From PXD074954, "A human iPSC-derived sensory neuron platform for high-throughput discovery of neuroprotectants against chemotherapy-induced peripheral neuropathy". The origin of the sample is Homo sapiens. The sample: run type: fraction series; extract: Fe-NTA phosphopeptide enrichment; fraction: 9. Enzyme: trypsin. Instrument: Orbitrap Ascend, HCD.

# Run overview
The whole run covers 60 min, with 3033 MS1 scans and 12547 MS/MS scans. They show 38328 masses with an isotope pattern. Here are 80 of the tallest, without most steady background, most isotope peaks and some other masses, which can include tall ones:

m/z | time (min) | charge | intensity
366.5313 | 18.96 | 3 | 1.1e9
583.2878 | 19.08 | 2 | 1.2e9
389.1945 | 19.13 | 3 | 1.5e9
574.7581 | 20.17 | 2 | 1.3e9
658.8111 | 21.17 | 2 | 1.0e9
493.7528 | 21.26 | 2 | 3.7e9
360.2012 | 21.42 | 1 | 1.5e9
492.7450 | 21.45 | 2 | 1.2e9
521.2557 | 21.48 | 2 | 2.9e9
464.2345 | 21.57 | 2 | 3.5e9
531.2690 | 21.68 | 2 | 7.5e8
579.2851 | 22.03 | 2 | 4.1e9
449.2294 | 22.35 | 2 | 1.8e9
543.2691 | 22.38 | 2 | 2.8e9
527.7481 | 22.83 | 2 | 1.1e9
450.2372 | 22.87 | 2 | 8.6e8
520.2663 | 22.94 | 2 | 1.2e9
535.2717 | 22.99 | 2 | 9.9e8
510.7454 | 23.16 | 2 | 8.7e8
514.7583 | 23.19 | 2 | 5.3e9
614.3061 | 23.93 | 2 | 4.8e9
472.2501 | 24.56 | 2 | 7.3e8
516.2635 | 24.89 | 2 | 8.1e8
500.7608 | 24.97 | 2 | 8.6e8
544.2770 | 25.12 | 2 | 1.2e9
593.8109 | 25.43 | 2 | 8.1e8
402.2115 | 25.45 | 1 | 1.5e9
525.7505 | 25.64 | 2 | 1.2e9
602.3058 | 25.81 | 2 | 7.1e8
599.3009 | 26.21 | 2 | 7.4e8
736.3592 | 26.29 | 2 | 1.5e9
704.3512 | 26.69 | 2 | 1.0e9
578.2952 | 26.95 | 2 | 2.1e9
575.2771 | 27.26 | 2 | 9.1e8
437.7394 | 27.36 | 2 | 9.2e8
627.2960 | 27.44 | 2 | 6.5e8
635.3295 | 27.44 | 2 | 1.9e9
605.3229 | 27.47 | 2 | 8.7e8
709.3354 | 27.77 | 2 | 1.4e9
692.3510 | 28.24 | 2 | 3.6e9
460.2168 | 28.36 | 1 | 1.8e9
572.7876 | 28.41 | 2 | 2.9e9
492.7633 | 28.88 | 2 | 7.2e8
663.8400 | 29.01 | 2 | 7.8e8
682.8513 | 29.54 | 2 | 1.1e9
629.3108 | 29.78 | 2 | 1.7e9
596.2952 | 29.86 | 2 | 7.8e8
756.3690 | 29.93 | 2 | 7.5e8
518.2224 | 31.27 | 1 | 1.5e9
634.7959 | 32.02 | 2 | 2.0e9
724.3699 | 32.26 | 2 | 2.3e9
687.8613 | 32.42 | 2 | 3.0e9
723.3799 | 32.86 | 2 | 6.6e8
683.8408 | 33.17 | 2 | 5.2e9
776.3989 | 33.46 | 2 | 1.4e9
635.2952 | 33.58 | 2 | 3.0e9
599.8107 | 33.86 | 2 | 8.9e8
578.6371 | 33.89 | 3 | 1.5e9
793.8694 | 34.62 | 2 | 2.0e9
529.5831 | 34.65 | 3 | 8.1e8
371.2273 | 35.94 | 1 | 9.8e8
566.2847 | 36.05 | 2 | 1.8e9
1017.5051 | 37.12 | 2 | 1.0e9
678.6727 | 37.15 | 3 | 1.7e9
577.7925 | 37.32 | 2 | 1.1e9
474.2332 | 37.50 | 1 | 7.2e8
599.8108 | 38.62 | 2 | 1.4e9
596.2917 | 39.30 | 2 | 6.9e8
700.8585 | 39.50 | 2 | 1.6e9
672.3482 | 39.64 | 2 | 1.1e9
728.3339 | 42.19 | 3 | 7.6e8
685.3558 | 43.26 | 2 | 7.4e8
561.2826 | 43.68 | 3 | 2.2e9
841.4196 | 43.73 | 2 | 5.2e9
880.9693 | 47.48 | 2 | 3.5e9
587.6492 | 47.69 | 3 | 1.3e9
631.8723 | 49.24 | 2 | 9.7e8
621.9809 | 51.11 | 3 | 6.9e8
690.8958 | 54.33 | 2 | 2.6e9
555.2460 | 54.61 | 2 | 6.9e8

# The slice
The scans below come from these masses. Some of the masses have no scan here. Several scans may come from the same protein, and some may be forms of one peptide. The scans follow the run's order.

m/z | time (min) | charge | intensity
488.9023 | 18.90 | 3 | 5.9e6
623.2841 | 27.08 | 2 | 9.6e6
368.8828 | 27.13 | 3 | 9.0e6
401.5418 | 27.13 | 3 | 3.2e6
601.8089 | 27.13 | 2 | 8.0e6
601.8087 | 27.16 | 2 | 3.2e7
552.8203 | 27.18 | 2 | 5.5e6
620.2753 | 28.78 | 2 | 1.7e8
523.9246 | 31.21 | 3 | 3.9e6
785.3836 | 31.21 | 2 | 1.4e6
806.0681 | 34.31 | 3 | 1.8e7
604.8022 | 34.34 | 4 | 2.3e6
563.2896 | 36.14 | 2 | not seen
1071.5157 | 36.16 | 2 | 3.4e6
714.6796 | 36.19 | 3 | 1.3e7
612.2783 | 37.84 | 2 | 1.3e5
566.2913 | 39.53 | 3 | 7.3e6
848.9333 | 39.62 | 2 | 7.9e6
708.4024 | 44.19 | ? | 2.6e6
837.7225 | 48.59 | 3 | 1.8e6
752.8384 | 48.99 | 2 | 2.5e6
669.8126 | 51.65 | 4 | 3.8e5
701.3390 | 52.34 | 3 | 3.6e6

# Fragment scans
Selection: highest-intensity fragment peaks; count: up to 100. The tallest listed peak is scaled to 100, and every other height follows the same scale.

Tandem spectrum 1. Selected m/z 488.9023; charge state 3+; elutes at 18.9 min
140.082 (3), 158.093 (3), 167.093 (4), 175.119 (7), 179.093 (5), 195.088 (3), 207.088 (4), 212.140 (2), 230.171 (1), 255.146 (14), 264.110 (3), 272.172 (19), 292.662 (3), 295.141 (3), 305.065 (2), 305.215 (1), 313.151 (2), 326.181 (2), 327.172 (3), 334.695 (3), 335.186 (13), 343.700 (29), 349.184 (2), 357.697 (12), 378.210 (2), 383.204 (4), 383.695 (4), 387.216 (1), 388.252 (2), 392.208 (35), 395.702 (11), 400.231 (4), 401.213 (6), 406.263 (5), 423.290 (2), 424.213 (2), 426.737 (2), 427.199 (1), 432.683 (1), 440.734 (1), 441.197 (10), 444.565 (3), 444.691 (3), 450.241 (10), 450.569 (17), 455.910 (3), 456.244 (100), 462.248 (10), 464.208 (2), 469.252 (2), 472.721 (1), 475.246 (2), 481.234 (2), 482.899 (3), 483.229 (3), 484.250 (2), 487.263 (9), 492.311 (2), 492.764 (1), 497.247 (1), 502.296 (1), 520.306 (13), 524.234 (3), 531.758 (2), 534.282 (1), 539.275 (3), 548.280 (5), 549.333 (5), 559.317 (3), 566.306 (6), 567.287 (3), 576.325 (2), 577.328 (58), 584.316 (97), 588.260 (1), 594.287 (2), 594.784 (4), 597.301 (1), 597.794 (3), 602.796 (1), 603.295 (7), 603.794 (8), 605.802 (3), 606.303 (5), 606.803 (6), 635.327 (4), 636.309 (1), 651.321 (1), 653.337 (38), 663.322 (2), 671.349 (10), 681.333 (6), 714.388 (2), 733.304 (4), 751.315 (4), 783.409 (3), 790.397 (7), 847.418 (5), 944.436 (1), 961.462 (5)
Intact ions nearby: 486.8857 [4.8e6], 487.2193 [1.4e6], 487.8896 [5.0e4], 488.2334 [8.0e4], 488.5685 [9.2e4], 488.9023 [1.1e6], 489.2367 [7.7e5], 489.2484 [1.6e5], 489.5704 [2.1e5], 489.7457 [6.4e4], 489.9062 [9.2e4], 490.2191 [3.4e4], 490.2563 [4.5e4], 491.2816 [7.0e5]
Matches: {"[+304.2071]-TNGHS[+79.9663]PSQPR": "99%"}
Protein: PALM2-AKAP2 fusion protein (PALM2AKAP2, Q9Y2D5)
Peak identities: 158.09 -> y1-NH3, 167.09 -> int(GH-CO), 175.12 -> y1, 195.09 -> int(GH), 255.15 -> y2-NH3, 272.17 -> y2, 292.66 -> y5++, 295.14 -> int(PSQ-H2O), 305.07 -> int(HS[+79.9663]), 305.22 -> cleaved tag, 313.15 -> int(PSQ), 327.17 -> y6-H3PO4++, 349.18 -> b4-NH3++, 357.70 -> b4++, 383.20 -> y3-NH3, 392.21 -> b5-H3PO4++, 395.70 -> y7-H3PO4++, 400.23 -> y3, 406.26 -> b1, 424.21 -> y8-H3PO4++, 432.68 -> b5-NH3++, 440.73 -> b6-H3PO4++, 441.20 -> b5++, 444.69 -> y7++, 456.24 -> prec-H3PO4+++, 469.25 -> y4-H2O, 481.23 -> y9-H3PO4++, 482.90 -> prec-H2O+++, 483.23 -> prec-NH3+++, 484.25 -> b7-H3PO4++, 487.26 -> y4, 492.31 -> a2, 502.30 -> b2-H2O, 520.31 -> b2, 524.23 -> b7-H2O++, 548.28 -> b8-H3PO4++, 549.33 -> a3, 559.32 -> b3-H2O, 566.31 -> y5-H2O, 567.29 -> y5-NH3, 577.33 -> b3, 584.32 -> y5, 588.26 -> b8-H2O++, 653.34 -> y6-H3PO4, 714.39 -> b4, 733.30 -> y6-H2O, 751.32 -> y6, 783.41 -> b5-H3PO4, 790.40 -> y7-H3PO4, 847.42 -> y8-H3PO4, 961.46 -> y9-H3PO4

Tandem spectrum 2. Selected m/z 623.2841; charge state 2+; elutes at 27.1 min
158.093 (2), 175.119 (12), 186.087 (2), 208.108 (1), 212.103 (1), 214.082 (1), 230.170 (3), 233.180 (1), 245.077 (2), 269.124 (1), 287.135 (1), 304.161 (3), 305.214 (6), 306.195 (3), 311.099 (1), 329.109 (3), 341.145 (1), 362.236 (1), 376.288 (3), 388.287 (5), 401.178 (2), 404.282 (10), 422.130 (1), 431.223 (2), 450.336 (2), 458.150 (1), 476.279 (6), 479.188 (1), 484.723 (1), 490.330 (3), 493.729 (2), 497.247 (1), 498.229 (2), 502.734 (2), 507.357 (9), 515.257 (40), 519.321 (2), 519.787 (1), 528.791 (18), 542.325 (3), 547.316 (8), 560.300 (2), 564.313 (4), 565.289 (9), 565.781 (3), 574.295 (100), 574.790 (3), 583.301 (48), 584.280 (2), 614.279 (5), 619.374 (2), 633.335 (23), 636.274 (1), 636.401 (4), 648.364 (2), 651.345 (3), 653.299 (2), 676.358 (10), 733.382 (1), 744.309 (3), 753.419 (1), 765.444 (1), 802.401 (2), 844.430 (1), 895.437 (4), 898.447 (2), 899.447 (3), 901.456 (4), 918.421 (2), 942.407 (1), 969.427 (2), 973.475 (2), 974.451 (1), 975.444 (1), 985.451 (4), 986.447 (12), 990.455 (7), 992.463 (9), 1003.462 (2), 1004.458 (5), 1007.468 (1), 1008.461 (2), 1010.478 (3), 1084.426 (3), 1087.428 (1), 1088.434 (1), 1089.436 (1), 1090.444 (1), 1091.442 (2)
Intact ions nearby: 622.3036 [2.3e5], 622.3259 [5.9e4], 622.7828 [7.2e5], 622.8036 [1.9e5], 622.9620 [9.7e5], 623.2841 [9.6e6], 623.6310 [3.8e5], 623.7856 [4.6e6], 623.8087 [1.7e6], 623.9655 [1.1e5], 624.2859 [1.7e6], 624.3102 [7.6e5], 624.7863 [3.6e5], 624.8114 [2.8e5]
Matches: {"[+304.2071]-VC[+57.0215]S[+79.9663]PNER": "80%"}
Protein: Rab GTPase-activating protein 1 (RABGAP1, Q9Y3P9), if the peptide is right
Peak identities: 158.09 -> y1-NH3, 175.12 -> y1, 212.10 -> int(PN), 287.14 -> y2-NH3, 304.16 -> y2, 305.21 -> cleaved tag, 341.15 -> int(PNE), 376.29 -> a1, 401.18 -> y3-NH3, 404.28 -> b1, 497.25 -> y4-H2O, 498.23 -> y4-NH3, 515.26 -> y4, 564.31 -> b2, 574.30 -> prec-H3PO4++, 584.28 -> y5-H3PO4, 614.28 -> prec-H2O++, 633.34 -> b3-H3PO4, 744.31 -> y6-H3PO4, 844.43 -> b5-H3PO4, 942.41 -> b5, 973.48 -> b6-H3PO4

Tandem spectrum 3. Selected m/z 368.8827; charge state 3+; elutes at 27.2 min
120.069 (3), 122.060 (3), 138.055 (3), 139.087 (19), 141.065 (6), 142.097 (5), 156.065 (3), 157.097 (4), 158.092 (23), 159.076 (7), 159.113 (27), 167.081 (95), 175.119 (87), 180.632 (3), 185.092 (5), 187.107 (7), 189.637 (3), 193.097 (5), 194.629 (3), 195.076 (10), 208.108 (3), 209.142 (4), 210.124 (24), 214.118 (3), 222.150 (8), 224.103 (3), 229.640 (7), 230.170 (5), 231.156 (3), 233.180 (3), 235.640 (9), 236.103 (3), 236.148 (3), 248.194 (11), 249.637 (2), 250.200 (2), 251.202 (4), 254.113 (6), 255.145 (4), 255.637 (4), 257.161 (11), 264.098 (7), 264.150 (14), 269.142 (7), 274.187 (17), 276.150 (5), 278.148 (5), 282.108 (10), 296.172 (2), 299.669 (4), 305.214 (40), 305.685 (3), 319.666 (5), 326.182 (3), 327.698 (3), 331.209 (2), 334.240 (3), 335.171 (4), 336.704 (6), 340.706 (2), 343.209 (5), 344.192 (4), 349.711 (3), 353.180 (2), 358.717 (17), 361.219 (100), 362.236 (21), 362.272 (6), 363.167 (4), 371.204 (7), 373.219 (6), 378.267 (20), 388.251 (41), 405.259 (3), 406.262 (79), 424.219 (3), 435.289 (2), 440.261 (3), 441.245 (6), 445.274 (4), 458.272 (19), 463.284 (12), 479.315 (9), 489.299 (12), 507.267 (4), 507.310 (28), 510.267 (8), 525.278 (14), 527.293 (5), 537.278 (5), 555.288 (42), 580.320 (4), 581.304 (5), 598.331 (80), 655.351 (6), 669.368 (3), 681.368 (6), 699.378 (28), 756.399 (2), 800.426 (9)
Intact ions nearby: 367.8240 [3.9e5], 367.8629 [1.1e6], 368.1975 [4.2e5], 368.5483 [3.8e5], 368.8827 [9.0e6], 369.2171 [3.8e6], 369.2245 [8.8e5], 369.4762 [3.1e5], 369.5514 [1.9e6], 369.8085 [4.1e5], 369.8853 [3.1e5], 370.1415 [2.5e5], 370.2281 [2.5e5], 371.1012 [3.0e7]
Matches: {"[+304.2071]-TTAS[-18.0106]PSVR": "90%"}
Protein: Rab GTPase-activating protein 1 (RABGAP1, Q9Y3P9)
Peak identities: 139.09 -> int(S[-18.0106]P-CO), 141.07 -> int(AS[-18.0106]), 157.10 -> int(PS-CO), 158.09 -> y1-NH3, 159.11 -> int(SV-CO), 167.08 -> int(S[-18.0106]P), 175.12 -> y1, 185.09 -> int(PS), 187.11 -> int(SV), 229.64 -> y4++, 236.10 -> int(S[-18.0106]PS-H2O), 254.11 -> int(S[-18.0106]PS), 255.15 -> y5-H2O++, 255.64 -> y5-NH3++, 257.16 -> y2-NH3, 264.15 -> y5++, 274.19 -> y2, 299.67 -> y6++, 305.21 -> cleaved tag, 343.21 -> y3-H2O, 344.19 -> y3-NH3, 353.18 -> int(S[-18.0106]PSV), 361.22 -> y3, 378.27 -> a1, 406.26 -> b1, 440.26 -> y4-H2O, 441.25 -> y4-NH3, 458.27 -> y4, 479.32 -> a2, 489.30 -> b2-H2O, 507.31 -> b2, 510.27 -> y5-NH3, 527.29 -> y5, 580.32 -> y6-H2O, 581.30 -> y6-NH3, 598.33 -> y6, 681.37 -> y7-H2O, 699.38 -> y7

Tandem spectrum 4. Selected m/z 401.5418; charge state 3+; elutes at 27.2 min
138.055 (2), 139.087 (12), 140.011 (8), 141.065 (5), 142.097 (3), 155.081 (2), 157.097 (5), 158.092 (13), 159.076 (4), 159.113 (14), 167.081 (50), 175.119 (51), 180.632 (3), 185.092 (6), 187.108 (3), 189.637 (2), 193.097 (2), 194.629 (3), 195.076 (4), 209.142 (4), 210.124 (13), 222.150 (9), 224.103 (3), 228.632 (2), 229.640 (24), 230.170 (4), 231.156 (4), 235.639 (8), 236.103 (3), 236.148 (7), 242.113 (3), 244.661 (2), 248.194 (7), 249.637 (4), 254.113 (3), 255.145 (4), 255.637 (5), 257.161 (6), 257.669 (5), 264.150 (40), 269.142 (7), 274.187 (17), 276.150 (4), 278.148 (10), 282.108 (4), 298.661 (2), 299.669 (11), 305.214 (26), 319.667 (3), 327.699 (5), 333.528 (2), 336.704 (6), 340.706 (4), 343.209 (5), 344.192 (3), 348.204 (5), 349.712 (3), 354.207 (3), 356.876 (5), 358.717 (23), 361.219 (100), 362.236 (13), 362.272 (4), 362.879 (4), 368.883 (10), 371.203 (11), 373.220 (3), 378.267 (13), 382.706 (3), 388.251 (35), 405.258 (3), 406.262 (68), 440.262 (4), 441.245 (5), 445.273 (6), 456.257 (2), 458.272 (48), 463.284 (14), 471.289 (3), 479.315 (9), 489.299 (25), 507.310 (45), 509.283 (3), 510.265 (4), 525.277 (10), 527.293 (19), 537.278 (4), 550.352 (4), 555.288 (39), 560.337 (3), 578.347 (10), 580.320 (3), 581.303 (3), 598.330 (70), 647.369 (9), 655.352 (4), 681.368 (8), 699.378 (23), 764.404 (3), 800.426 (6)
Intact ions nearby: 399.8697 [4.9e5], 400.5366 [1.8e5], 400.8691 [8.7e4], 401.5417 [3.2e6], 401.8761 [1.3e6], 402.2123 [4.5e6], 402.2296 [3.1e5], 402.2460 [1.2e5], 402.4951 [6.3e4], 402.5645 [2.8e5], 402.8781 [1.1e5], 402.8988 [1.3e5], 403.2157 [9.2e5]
Compared with scan 3, the neutral mass is about 97.98 Da heavier. Recurring here: that scan's b1, b2, y1, y2, y3, y4 and y4++.
Matches: {"[+304.2071]-TTAS[+79.9663]PSVR": "99%"}
Protein: Rab GTPase-activating protein 1 (RABGAP1, Q9Y3P9)
Peak identities: 157.10 -> int(PS-CO), 158.09 -> y1-NH3, 159.11 -> int(SV-CO), 167.08 -> int(PS-H2O), 175.12 -> y1, 185.09 -> int(PS), 187.11 -> int(SV), 229.64 -> y4++, 257.16 -> y2-NH3, 264.15 -> y5-H3PO4++, 274.19 -> y2, 299.67 -> y6-H3PO4++, 305.21 -> cleaved tag, 343.21 -> y3-H2O, 344.19 -> y3-NH3, 361.22 -> y3, 368.88 -> prec-H3PO4+++, 378.27 -> a1, 406.26 -> b1, 440.26 -> y4-H2O, 441.25 -> y4-NH3, 458.27 -> y4, 479.32 -> a2, 489.30 -> b2-H2O, 507.31 -> b2, 527.29 -> y5-H3PO4, 550.35 -> a3, 560.34 -> b3-H2O, 578.35 -> b3, 598.33 -> y6-H3PO4, 647.37 -> b4-H3PO4, 699.38 -> y7-H3PO4

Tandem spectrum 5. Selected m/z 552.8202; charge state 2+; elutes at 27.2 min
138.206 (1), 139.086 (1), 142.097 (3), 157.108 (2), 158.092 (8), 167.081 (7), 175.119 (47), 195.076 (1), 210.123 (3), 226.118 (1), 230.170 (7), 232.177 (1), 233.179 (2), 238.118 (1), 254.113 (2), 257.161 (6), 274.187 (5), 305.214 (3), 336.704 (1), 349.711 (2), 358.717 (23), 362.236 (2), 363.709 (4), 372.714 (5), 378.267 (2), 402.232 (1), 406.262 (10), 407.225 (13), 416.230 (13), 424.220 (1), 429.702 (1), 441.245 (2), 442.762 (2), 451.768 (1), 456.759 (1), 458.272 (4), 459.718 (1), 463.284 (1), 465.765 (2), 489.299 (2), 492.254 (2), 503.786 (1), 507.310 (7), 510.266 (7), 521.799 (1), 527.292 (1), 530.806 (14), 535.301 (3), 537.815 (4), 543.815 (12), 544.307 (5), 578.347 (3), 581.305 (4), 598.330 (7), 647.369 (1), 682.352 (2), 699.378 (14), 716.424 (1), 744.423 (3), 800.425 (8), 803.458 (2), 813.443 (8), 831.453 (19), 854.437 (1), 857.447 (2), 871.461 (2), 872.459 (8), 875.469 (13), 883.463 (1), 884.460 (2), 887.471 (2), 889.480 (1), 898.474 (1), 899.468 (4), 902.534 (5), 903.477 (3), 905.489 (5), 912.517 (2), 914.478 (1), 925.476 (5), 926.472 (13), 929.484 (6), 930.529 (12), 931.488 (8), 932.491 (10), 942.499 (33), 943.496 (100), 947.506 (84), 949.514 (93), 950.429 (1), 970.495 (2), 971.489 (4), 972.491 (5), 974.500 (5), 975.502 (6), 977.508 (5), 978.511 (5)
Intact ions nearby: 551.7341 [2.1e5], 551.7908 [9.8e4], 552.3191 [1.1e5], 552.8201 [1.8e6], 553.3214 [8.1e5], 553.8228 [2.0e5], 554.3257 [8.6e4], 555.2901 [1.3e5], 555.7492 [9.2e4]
The same neutral mass as scan 3, at another charge and at about the same time. The peaks in common include scan 3's b1, b2, y1, y2, y4, y5, y6 and y7.
Matches: {"[+304.2071]-TTAS[-18.0106]PSVR": "90%"}
Protein: Rab GTPase-activating protein 1 (RABGAP1, Q9Y3P9)
Peak identities: 157.11 -> y1-H2O, 158.09 -> y1-NH3, 175.12 -> y1, 238.12 -> int(AS[-18.0106]P), 254.11 -> int(S[-18.0106]PS), 257.16 -> y2-NH3, 274.19 -> y2, 305.21 -> cleaved tag, 378.27 -> a1, 406.26 -> b1, 441.25 -> y4-NH3, 458.27 -> y4, 489.30 -> b2-H2O, 507.31 -> b2, 510.27 -> y5-NH3, 527.29 -> y5, 543.82 -> prec-H2O++, 544.31 -> prec-NH3++, 578.35 -> b3, 581.31 -> y6-NH3, 598.33 -> y6, 647.37 -> b4, 682.35 -> y7-NH3, 699.38 -> y7, 716.42 -> a5, 744.42 -> b5, 803.46 -> a6, 813.44 -> b6-H2O, 831.45 -> b6, 912.52 -> b7-H2O, 930.53 -> b7

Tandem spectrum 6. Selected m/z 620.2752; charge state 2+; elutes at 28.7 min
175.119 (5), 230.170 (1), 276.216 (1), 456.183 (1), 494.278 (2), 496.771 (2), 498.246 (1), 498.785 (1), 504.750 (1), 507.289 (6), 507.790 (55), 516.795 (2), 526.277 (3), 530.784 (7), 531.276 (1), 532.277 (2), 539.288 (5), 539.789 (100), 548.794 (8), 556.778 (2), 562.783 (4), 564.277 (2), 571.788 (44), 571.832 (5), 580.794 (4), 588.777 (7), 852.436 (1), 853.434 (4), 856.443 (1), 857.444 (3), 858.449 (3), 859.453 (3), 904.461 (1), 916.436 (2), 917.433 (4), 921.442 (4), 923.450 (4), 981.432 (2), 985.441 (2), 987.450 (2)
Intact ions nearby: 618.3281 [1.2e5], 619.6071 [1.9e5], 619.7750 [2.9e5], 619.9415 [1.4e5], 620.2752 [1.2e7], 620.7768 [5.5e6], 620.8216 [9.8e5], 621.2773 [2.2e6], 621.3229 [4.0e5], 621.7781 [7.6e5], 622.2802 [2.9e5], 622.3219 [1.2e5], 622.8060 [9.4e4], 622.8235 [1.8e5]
Matches: {"[+304.2071]-M[+15.9949]GLS[+79.9663]M[+15.9949]ER": "60%"}
Protein: Heterogeneous nuclear ribonucleoprotein M (HNRNPM, P52272), if the peptide is right
Peak identities: 175.12 -> y1

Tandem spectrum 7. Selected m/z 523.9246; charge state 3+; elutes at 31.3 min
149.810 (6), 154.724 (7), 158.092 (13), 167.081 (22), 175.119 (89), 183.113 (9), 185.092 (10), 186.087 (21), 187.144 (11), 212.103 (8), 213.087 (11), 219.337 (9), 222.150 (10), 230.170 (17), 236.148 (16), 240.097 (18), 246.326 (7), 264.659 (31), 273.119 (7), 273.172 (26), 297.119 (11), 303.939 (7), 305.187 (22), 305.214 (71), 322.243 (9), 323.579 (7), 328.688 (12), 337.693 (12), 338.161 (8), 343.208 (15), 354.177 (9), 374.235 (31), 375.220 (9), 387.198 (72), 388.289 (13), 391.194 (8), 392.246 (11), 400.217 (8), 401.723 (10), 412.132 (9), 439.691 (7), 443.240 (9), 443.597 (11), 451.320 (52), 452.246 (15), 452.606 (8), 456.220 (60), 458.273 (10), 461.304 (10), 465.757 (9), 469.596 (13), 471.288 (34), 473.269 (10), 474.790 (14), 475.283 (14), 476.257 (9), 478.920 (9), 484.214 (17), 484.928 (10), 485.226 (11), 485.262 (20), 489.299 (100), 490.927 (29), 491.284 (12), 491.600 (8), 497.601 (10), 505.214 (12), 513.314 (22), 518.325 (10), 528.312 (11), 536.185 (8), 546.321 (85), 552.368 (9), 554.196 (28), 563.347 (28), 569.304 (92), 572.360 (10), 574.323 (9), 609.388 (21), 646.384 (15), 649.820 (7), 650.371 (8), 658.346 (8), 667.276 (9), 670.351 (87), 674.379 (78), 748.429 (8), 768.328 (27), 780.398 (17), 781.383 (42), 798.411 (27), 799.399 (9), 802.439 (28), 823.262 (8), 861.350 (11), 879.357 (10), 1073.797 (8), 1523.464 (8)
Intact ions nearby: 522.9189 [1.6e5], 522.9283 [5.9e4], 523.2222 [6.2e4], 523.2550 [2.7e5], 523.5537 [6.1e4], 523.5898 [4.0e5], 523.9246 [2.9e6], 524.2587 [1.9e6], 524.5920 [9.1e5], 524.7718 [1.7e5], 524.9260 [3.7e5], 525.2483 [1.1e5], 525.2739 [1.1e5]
Matches: {"[+304.2071]-PSGQQTLS[+79.9663]PDR": "98%"}
Protein: Zinc finger protein 40 (HIVEP1, P15822)
Peak identities: 158.09 -> y1-NH3, 175.12 -> y1, 185.09 -> int(PD-CO), 186.09 -> int(GQ), 213.09 -> int(PD), 273.12 -> y2-NH3, 305.21 -> cleaved tag, 387.20 -> y3, 439.69 -> y7-H2O++, 456.22 -> y4-H3PO4, 461.30 -> a2, 471.29 -> b2-H2O, 489.30 -> b2, 518.33 -> a3, 528.31 -> b3-H2O, 536.19 -> y4-H2O, 546.32 -> b3, 554.20 -> y4, 569.30 -> y5-H3PO4, 646.38 -> a4, 667.28 -> y5, 670.35 -> y6-H3PO4, 674.38 -> b4, 768.33 -> y6, 798.41 -> y7-H3PO4, 802.44 -> b5, 879.36 -> y7-NH3

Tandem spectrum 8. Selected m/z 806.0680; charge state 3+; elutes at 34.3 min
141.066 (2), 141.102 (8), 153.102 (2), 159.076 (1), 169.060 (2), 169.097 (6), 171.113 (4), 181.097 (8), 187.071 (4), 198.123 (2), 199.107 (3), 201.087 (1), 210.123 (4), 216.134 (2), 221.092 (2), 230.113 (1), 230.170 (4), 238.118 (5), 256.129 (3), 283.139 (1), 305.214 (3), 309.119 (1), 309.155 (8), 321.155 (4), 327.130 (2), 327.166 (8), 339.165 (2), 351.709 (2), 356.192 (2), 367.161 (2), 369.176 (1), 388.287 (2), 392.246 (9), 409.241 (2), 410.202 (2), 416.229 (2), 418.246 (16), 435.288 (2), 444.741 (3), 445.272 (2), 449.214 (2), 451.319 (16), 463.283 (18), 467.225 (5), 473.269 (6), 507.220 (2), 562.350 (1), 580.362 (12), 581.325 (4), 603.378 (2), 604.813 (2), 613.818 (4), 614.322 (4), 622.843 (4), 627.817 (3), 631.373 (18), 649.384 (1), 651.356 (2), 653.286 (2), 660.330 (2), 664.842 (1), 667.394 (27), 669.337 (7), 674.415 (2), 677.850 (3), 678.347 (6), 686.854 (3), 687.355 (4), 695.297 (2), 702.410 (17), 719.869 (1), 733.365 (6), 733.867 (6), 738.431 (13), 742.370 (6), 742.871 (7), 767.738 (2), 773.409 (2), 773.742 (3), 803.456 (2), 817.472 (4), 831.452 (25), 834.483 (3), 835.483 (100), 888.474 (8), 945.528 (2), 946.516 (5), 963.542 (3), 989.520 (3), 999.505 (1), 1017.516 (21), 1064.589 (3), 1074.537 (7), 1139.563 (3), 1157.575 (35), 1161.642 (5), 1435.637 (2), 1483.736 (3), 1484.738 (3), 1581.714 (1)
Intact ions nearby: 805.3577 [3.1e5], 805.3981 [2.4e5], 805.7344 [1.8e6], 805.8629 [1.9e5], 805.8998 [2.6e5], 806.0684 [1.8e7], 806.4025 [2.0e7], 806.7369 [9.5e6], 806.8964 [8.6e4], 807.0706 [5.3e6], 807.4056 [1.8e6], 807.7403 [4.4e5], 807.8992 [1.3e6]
Matches: {"[+304.2071]-SAPAAEGEGT[+79.9663]PTQPASEK[+304.2071]": "99%"}
Protein: Protein DEK (DEK, P35659)
Peak identities: 141.07 -> int(AS-H2O), 141.10 -> int(AP-CO), 159.08 -> int(AS), 169.06 -> int(EG-H2O), 169.10 -> int(AP), 171.11 -> int(PT-CO), 181.10 -> int(PT-H2O), 187.07 -> int(EG), 199.11 -> int(PT), 201.09 -> int(AE), 230.11 -> int(TQ), 238.12 -> int(PAS-H2O), 256.13 -> int(PAS), 305.21 -> cleaved tag, 309.16 -> int(PTQ-H2O), 327.17 -> int(PTQ), 369.18 -> int(PAAE), 392.25 -> b1, 409.24 -> y5-H2O++, 418.25 -> y5++, 435.29 -> a2, 445.27 -> b2-H2O, 451.32 -> y1, 463.28 -> b2, 473.27 -> y6-H2O++, 562.35 -> y2-H2O, 580.36 -> y2, 581.33 -> y8++, 603.38 -> a4, 622.84 -> y9-H3PO4++, 631.37 -> b4, 649.38 -> y3-H2O, 651.36 -> y10-H3PO4++, 667.39 -> y3, 674.42 -> a5, 702.41 -> b5, 738.43 -> y4, 773.41 -> prec-H3PO4+++, 773.74 -> prec-H3PO4+++ isotope, 803.46 -> a6, 817.47 -> y5-H2O, 831.45 -> b6, 835.48 -> y5, 888.47 -> b7, 945.53 -> y6-H2O, 946.52 -> y6-NH3, 963.54 -> y6, 989.52 -> a8, 999.51 -> b8-H2O, 1017.52 -> b8, 1064.59 -> y7, 1074.54 -> b9, 1157.58 -> b10-H3PO4, 1161.64 -> y8, 1435.64 -> b12-H2O, 1483.74 -> b13-H3PO4, 1484.74 -> b13-H3PO4 isotope, 1581.71 -> b13

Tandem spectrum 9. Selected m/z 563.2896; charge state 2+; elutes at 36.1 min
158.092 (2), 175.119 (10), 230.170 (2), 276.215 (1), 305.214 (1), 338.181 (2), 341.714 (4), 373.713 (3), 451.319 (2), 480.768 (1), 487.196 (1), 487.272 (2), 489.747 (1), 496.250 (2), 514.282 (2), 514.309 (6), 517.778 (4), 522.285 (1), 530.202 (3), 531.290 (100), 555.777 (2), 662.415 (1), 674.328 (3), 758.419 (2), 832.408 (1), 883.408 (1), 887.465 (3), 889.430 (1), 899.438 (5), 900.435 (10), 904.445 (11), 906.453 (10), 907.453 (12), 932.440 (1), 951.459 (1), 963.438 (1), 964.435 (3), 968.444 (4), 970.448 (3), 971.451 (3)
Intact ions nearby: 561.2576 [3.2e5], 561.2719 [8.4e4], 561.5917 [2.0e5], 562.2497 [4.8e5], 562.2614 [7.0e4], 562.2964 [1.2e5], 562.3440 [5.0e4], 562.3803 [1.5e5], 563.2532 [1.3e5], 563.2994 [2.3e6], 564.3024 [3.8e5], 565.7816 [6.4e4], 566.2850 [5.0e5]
Matches: {"[+304.2071]-M[+15.9949]GLS[-18.0106]MER": "30%"}
Protein: Heterogeneous nuclear ribonucleoprotein M (HNRNPM, P52272), if the peptide is right
Peak identities: 158.09 -> y1-NH3, 175.12 -> y1, 305.21 -> cleaved tag, 487.20 -> y4-NH3, 531.29 -> prec-CH4SO++, 674.33 -> y6, 758.42 -> b5-CH4SO, 887.47 -> b6-CH4SO, 951.46 -> b6

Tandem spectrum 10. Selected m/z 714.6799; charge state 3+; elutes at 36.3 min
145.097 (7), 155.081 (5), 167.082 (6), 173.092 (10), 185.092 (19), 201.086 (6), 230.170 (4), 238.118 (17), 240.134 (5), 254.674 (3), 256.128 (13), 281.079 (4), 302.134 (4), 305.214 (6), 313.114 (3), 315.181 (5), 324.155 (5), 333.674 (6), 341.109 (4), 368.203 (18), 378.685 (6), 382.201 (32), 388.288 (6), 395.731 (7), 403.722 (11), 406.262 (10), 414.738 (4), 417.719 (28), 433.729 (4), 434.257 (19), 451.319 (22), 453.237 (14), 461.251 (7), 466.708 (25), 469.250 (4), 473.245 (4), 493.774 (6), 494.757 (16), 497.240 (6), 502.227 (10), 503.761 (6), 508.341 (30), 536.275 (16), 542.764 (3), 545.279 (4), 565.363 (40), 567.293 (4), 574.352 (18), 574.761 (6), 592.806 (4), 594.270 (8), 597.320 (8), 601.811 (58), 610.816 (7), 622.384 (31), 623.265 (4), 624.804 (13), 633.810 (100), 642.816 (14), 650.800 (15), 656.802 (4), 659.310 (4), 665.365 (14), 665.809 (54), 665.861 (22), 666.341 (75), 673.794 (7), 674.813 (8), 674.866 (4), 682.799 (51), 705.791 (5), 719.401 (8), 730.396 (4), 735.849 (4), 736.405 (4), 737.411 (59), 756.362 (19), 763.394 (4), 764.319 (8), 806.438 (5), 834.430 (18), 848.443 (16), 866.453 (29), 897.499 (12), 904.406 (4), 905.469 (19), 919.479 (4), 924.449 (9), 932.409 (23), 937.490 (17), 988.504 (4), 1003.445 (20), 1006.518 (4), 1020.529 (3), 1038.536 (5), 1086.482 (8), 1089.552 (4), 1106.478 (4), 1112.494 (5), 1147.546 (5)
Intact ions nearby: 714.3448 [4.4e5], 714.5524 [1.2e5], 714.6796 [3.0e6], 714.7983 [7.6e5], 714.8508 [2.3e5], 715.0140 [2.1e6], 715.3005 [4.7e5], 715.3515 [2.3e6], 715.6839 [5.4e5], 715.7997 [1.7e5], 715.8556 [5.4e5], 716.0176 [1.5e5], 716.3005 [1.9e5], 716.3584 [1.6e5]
Matches: {"[+304.2071]-EYS[+79.9663]PAATTAEN[+0.9840]GGGK[+304.2071]": "90%"}
Protein: Sodium/potassium-transporting ATPase subunit alpha-2 (ATP1A2, P50993)
Peak identities: 240.13 -> int(PAA), 254.67 -> y2++, 302.13 -> int(TAE), 305.21 -> cleaved tag, 406.26 -> a1, 433.73 -> y6++, 434.26 -> b1, 451.32 -> y1, 469.25 -> y7++, 508.34 -> y2, 565.36 -> y3, 597.32 -> b2, 622.38 -> y4, 666.34 -> b3-H3PO4, 737.41 -> y5, 763.39 -> b4-H3PO4, 764.32 -> b3, 834.43 -> b5-H3PO4, 848.44 -> y6-H2O, 866.45 -> y6, 905.47 -> b6-H3PO4, 919.48 -> y7-H2O, 932.41 -> b5, 937.49 -> y7, 1003.45 -> b6, 1006.52 -> b7-H3PO4, 1020.53 -> y8-H2O, 1038.54 -> y8, 1086.48 -> b7-H2O

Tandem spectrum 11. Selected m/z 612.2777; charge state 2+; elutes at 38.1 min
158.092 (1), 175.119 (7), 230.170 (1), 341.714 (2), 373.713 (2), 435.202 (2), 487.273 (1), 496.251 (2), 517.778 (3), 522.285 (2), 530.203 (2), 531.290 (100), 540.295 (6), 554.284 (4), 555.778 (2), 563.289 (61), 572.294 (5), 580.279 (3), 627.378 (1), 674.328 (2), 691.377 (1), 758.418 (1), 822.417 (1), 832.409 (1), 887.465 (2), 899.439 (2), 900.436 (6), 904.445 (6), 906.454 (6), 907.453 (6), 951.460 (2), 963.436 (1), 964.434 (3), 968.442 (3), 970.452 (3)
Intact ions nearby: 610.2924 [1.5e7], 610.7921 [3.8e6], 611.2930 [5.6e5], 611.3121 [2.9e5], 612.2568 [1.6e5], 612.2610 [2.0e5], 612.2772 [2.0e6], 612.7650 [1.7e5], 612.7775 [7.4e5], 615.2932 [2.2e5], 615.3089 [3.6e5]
Matches: {"[+304.2071]-M[+15.9949]GLS[+79.9663]MER": "99%"}
Protein: Heterogeneous nuclear ribonucleoprotein M (HNRNPM, P52272)
Peak identities: 158.09 -> y1-NH3, 175.12 -> y1, 435.20 -> y3, 563.29 -> prec-H3PO4++, 580.28 -> prec-CH4SO++, 674.33 -> y6-H3PO4, 691.38 -> b4-H3PO4, 822.42 -> b5-H3PO4, 951.46 -> b6-H3PO4

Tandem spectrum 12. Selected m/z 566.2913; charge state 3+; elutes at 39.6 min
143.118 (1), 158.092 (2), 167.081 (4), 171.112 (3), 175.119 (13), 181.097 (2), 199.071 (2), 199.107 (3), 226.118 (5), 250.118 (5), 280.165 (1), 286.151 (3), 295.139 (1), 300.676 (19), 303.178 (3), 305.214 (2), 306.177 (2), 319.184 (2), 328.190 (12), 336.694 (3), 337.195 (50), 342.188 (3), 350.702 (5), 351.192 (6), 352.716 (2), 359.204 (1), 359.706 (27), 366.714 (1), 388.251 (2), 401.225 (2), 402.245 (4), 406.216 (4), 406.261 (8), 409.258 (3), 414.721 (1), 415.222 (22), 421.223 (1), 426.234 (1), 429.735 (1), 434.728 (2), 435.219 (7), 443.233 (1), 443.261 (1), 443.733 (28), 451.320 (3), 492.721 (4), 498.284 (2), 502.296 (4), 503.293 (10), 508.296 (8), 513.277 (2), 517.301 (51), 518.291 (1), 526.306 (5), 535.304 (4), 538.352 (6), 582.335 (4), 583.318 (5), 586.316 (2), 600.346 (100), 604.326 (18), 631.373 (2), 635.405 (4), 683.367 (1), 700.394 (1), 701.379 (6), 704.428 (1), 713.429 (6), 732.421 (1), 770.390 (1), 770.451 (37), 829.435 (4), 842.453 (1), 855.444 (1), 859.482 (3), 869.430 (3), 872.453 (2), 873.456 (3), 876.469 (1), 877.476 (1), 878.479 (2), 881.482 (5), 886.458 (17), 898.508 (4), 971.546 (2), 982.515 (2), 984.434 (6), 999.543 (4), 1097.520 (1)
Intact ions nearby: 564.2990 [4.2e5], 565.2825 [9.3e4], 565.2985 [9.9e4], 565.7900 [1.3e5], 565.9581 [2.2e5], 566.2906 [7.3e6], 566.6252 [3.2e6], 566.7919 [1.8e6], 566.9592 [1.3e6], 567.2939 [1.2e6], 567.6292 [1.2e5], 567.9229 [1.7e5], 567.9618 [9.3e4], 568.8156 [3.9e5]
Matches: {"[+304.2071]-TES[+79.9663]PQGLPTVQR": "99%"}
Protein: Zinc finger protein 40 (HIVEP1, P15822)
Peak identities: 143.12 -> int(GL-CO), 158.09 -> y1-NH3, 171.11 -> int(GL), 175.12 -> y1, 181.10 -> int(PT-H2O), 199.11 -> int(PT), 226.12 -> int(PQ), 286.15 -> y2-NH3, 300.68 -> y5++, 303.18 -> y2, 305.21 -> cleaved tag, 402.25 -> y3, 406.26 -> b1, 426.23 -> int(PTVQ), 498.28 -> y9++, 503.29 -> y4, 535.30 -> b2, 582.34 -> y5-H2O, 583.32 -> y5-NH3, 600.35 -> y5, 604.33 -> b3-H3PO4, 701.38 -> b4-H3PO4, 713.43 -> y6, 770.45 -> y7, 829.44 -> b5-H3PO4, 881.48 -> y8-NH3, 886.46 -> b6-H3PO4, 898.51 -> y8, 984.43 -> b6, 999.54 -> b7-H3PO4, 1097.52 -> b7

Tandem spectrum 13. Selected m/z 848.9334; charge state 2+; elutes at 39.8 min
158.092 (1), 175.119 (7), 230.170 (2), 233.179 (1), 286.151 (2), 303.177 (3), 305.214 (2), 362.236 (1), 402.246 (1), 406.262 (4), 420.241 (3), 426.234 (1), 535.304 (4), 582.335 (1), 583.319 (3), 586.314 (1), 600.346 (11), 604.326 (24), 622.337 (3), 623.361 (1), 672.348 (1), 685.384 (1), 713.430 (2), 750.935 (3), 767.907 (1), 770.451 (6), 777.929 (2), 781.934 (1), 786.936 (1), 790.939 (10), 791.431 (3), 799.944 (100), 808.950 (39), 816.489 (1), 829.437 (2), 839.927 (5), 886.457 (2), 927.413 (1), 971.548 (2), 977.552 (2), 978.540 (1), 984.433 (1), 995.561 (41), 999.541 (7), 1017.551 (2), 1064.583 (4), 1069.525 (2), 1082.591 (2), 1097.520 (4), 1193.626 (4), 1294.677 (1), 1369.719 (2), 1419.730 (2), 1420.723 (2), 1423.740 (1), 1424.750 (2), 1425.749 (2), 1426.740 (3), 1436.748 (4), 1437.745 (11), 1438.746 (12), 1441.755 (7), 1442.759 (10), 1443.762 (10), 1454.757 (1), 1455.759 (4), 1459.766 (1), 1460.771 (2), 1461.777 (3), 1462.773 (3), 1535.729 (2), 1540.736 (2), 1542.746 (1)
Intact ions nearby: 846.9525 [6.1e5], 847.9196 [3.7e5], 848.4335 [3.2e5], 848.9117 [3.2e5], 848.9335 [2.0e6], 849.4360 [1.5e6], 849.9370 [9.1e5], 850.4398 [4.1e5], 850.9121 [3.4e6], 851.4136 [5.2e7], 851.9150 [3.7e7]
The same neutral mass as scan 12, in a different charge state and at about the same time. The peaks in common include that scan's b6, b7, y1, y2, y3, y5, y6 and y7.
Matches: {"[+304.2071]-TES[+79.9663]PQGLPTVQR": "99%"}
Protein: Zinc finger protein 40 (HIVEP1, P15822)
Peak identities: 158.09 -> y1-NH3, 175.12 -> y1, 286.15 -> y2-NH3, 303.18 -> y2, 305.21 -> cleaved tag, 402.25 -> y3, 406.26 -> b1, 426.23 -> int(PTVQ), 535.30 -> b2, 582.34 -> y5-H2O, 583.32 -> y5-NH3, 600.35 -> y5, 604.33 -> b3-H3PO4, 713.43 -> y6, 770.45 -> y7, 799.94 -> prec-H3PO4++, 829.44 -> b5-H3PO4, 839.93 -> prec-H2O++, 886.46 -> b6-H3PO4, 927.41 -> b5, 977.55 -> y9-H2O, 978.54 -> y9-NH3, 984.43 -> b6, 995.56 -> y9, 999.54 -> b7-H3PO4, 1064.58 -> y10-H3PO4, 1069.53 -> a7, 1097.52 -> b7, 1193.63 -> y11-H3PO4

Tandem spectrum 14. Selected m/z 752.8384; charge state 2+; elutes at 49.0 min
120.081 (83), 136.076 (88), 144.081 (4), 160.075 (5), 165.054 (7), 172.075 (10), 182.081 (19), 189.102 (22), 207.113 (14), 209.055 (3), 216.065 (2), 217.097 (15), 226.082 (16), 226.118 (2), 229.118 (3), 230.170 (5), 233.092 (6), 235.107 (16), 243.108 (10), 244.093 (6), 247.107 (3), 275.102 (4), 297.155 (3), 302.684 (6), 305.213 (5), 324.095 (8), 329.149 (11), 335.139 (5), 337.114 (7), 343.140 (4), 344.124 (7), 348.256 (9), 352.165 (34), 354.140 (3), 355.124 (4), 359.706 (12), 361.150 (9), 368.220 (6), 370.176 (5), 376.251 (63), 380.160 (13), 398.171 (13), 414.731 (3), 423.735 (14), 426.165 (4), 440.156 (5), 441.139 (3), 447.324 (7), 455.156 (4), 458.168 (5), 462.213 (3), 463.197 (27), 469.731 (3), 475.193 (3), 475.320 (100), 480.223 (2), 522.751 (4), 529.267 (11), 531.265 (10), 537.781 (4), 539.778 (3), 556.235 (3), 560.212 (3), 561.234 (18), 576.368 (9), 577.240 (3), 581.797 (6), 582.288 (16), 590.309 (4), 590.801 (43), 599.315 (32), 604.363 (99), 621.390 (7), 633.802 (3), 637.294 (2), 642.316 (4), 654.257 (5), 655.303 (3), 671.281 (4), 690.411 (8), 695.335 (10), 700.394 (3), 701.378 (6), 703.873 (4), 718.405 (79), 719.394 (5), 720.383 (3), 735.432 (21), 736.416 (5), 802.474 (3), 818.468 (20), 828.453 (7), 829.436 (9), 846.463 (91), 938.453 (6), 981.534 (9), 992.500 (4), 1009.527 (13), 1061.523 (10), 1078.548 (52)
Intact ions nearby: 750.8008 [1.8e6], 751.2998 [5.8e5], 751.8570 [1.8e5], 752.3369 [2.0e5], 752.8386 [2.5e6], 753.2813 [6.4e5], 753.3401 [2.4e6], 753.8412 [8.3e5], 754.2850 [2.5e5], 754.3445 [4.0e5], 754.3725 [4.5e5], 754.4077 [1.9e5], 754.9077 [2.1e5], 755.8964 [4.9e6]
Matches: {"[+304.2071]-AVENQYS[+79.9663]FY": "99%"}
Protein: SH2B adapter protein 2 (SH2B2, O14492)
Peak identities: 120.08 -> imm F, 136.08 -> imm Y, 182.08 -> y1, 226.08 -> int(EN-H2O), 229.12 -> int(VE), 243.11 -> int(NQ), 244.09 -> int(EN), 305.21 -> cleaved tag, 329.15 -> y2, 348.26 -> a1, 376.25 -> b1, 398.17 -> y3-H3PO4, 447.32 -> a2, 475.32 -> b2, 561.23 -> y4-H3PO4, 576.37 -> a3, 604.36 -> b3, 690.41 -> a4, 700.39 -> b4-H2O, 701.38 -> b4-NH3, 718.41 -> b4, 818.47 -> a5, 828.45 -> b5-H2O, 829.44 -> b5-NH3, 846.46 -> b5, 981.53 -> a6, 992.50 -> b6-NH3, 1009.53 -> b6, 1078.55 -> b7-H3PO4

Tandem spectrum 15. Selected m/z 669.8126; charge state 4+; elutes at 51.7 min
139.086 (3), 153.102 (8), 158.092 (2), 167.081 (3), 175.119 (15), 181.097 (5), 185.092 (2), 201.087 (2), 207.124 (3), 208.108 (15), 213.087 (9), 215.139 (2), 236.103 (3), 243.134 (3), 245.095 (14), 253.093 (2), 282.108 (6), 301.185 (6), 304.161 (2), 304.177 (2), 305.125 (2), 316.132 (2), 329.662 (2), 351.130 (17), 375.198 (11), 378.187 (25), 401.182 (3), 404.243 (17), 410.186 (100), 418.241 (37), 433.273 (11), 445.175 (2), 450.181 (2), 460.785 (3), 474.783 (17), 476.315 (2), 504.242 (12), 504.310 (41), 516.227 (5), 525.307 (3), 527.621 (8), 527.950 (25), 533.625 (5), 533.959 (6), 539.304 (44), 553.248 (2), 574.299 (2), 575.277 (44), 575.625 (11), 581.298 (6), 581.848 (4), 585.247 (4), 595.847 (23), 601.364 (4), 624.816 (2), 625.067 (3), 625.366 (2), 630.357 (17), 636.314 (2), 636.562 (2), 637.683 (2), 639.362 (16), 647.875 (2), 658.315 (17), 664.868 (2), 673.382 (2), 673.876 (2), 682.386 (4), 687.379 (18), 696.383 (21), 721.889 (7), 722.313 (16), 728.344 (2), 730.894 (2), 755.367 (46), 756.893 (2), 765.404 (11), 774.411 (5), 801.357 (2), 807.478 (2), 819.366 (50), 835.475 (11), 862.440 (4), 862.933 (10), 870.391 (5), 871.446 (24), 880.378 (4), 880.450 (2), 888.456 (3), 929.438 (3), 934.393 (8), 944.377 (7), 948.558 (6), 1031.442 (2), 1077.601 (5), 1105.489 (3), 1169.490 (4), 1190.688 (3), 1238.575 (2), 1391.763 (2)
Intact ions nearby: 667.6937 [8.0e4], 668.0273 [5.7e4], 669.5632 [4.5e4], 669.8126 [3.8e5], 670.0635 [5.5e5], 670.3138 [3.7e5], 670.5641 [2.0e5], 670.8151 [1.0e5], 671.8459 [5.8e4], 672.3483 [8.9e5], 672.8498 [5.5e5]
Matches: {"[+304.2071]-QAPPHIELSNS[+79.9663]SPDPM[+15.9949]AEAER": "45%", "[+304.2071]-QAPPHIELSNSS[+79.9663]PDPM[+15.9949]AEAER": "35%", "[+304.2071]-QAPPHIELS[+79.9663]NSSPDPM[+15.9949]AEAER": "15%"}
Protein: PALM2-AKAP2 fusion protein (PALM2AKAP2, Q9Y2D5)
Peak identities, assuming the first: 158.09 -> y1-NH3, 167.08 -> int(SP-H2O), 175.12 -> y1, 185.09 -> int(SP), 201.09 -> int(AE), 213.09 -> int(PD), 215.14 -> int(IE-CO), 243.13 -> int(IE), 245.10 -> int(PM[+15.9949]), 304.16 -> y2, 316.13 -> int(PM[+15.9949]A), 375.20 -> y3, 378.19 -> y7-CH4SO++, 401.18 -> y7-H2O++, 410.19 -> y7++, 418.24 -> b5++, 433.27 -> b1, 445.18 -> int(PM[+15.9949]AE), 474.78 -> b6++, 476.32 -> a2, 504.24 -> y4, 504.31 -> b2, 516.23 -> y9++, 539.30 -> b7++, 574.30 -> int(PPHIE), 575.28 -> y5, 595.85 -> b8++, 601.36 -> b3, 630.36 -> b9-H2O++, 639.36 -> b9++, 658.32 -> y6-CH4SO, 687.38 -> b10-H2O++, 696.38 -> b10++, 722.31 -> y6, 730.89 -> b11-H3PO4++, 755.37 -> y7-CH4SO, 774.41 -> b12-H3PO4++, 801.36 -> y7-H2O, 807.48 -> a5, 819.37 -> y7, 835.48 -> b5, 870.39 -> y8-CH4SO, 880.45 -> b14-H3PO4++, 929.44 -> b14++, 934.39 -> y8, 948.56 -> b6, 1031.44 -> y9, 1077.60 -> b7, 1190.69 -> b8, 1391.76 -> b10

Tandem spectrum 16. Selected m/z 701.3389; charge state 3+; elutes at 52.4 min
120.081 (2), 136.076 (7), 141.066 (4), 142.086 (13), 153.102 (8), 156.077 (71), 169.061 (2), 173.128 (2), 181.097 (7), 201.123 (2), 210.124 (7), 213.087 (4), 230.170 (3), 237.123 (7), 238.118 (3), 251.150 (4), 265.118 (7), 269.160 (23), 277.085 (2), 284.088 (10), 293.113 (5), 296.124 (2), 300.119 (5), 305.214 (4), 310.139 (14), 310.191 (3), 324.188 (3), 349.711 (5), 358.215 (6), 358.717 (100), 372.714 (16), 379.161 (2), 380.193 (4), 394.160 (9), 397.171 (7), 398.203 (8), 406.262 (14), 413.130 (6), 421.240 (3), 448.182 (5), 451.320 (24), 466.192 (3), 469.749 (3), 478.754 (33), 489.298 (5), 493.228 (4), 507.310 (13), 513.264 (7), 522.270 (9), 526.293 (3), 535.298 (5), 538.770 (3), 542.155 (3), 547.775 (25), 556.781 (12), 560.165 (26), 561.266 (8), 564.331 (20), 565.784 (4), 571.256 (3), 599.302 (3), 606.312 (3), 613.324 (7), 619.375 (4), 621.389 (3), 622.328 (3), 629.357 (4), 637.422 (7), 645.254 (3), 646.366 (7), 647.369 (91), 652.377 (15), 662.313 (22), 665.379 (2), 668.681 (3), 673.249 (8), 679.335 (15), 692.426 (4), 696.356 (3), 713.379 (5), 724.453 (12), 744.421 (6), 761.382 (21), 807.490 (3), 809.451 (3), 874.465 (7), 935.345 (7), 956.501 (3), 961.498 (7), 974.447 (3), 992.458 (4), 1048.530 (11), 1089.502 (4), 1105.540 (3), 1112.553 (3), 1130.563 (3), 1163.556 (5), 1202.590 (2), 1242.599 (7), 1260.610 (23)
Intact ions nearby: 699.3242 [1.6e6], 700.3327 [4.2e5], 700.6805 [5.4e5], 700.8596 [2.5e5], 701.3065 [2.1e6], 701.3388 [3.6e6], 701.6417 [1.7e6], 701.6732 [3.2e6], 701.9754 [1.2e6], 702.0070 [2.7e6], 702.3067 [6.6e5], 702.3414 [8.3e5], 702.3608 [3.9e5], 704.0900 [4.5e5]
Matches: {"[+304.2071]-TTGT[+79.9663]PPDSSLVTYELH": "99%"}
Protein: Dynactin subunit 2 (DCTN2, Q13561)
Peak identities: 136.08 -> imm Y, 156.08 -> y1, 173.13 -> int(SL-CO), 201.12 -> int(SL), 213.09 -> int(PD), 237.12 -> int(TY-CO), 251.15 -> y2-H2O, 265.12 -> int(TY), 269.16 -> y2, 293.11 -> int(YE), 300.12 -> int(PDS), 305.21 -> cleaved tag, 310.14 -> int(PPD), 380.19 -> y3-H2O, 394.16 -> int(TYE), 397.17 -> int(PPDS), 398.20 -> y3, 406.26 -> b1, 489.30 -> b2-H2O, 493.23 -> int(VTYE), 507.31 -> b2, 561.27 -> y4, 564.33 -> b3, 599.30 -> int(PDSSLV), 647.37 -> b4-H3PO4, 662.31 -> y5, 668.68 -> prec-H3PO4+++, 679.34 -> y12++, 744.42 -> b5-H3PO4, 761.38 -> y6, 874.47 -> y7, 956.50 -> b7-H3PO4, 961.50 -> y8, 1048.53 -> y9, 1130.56 -> b9-H3PO4, 1163.56 -> y10, 1242.60 -> y11-H2O, 1260.61 -> y11

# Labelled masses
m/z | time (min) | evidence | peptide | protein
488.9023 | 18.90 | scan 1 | [+304.2071]-TNGHS[+79.9663]PSQPR | PALM2AKAP2
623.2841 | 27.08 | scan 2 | [+304.2071]-VC[+57.0215]S[+79.9663]PNER (uncertain) | RABGAP1, if the peptide is right
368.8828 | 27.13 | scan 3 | [+304.2071]-TTAS[-18.0106]PSVR | RABGAP1
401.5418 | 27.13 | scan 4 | [+304.2071]-TTAS[+79.9663]PSVR | RABGAP1
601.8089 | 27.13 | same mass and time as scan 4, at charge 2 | [+304.2071]-TTAS[+79.9663]PSVR | RABGAP1
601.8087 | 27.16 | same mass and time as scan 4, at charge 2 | [+304.2071]-TTAS[+79.9663]PSVR | RABGAP1
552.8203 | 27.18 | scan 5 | [+304.2071]-TTAS[-18.0106]PSVR | RABGAP1
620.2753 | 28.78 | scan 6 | [+304.2071]-M[+15.9949]GLS[+79.9663]M[+15.9949]ER (uncertain) | HNRNPM, if the peptide is right
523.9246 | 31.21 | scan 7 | [+304.2071]-PSGQQTLS[+79.9663]PDR | HIVEP1
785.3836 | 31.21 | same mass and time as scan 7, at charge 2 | [+304.2071]-PSGQQTLS[+79.9663]PDR | HIVEP1
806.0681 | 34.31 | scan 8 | [+304.2071]-SAPAAEGEGT[+79.9663]PTQPASEK[+304.2071] | DEK
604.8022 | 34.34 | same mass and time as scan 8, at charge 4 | [+304.2071]-SAPAAEGEGT[+79.9663]PTQPASEK[+304.2071] | DEK
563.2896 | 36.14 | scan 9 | [+304.2071]-M[+15.9949]GLS[-18.0106]MER (only a guess) | HNRNPM, if the peptide is right
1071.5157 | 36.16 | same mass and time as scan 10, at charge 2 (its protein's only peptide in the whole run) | [+304.2071]-EYS[+79.9663]PAATTAEN[+0.9840]GGGK[+304.2071] | ATP1A2 (rests on one peptide)
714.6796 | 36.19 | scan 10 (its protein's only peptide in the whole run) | [+304.2071]-EYS[+79.9663]PAATTAEN[+0.9840]GGGK[+304.2071] | ATP1A2 (rests on one peptide)
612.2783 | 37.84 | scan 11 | [+304.2071]-M[+15.9949]GLS[+79.9663]MER | HNRNPM
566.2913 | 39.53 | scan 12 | [+304.2071]-TES[+79.9663]PQGLPTVQR | HIVEP1
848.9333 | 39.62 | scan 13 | [+304.2071]-TES[+79.9663]PQGLPTVQR | HIVEP1
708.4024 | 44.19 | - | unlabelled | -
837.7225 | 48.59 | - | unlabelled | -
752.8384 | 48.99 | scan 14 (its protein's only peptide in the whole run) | [+304.2071]-AVENQYS[+79.9663]FY | SH2B2 (rests on one peptide)
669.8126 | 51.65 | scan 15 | [+304.2071]-QAPPHIELSNS[+79.9663]SPDPM[+15.9949]AEAER (site uncertain) | PALM2AKAP2
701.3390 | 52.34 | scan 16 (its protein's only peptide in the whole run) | [+304.2071]-TTGT[+79.9663]PPDSSLVTYELH | DCTN2 (rests on one peptide)

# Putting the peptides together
- Scans 1 and 15: 2 peptides of PALM2-AKAP2 fusion protein (PALM2AKAP2, Q9Y2D5). These scans cover residues 341-371 of its 1103 residues.
- Scans 7, 12 and 13: 2 peptides of Zinc finger protein 40 (HIVEP1, P15822). These scans cover residues 2597-2608 and 2675-2685 of its 2718 residues.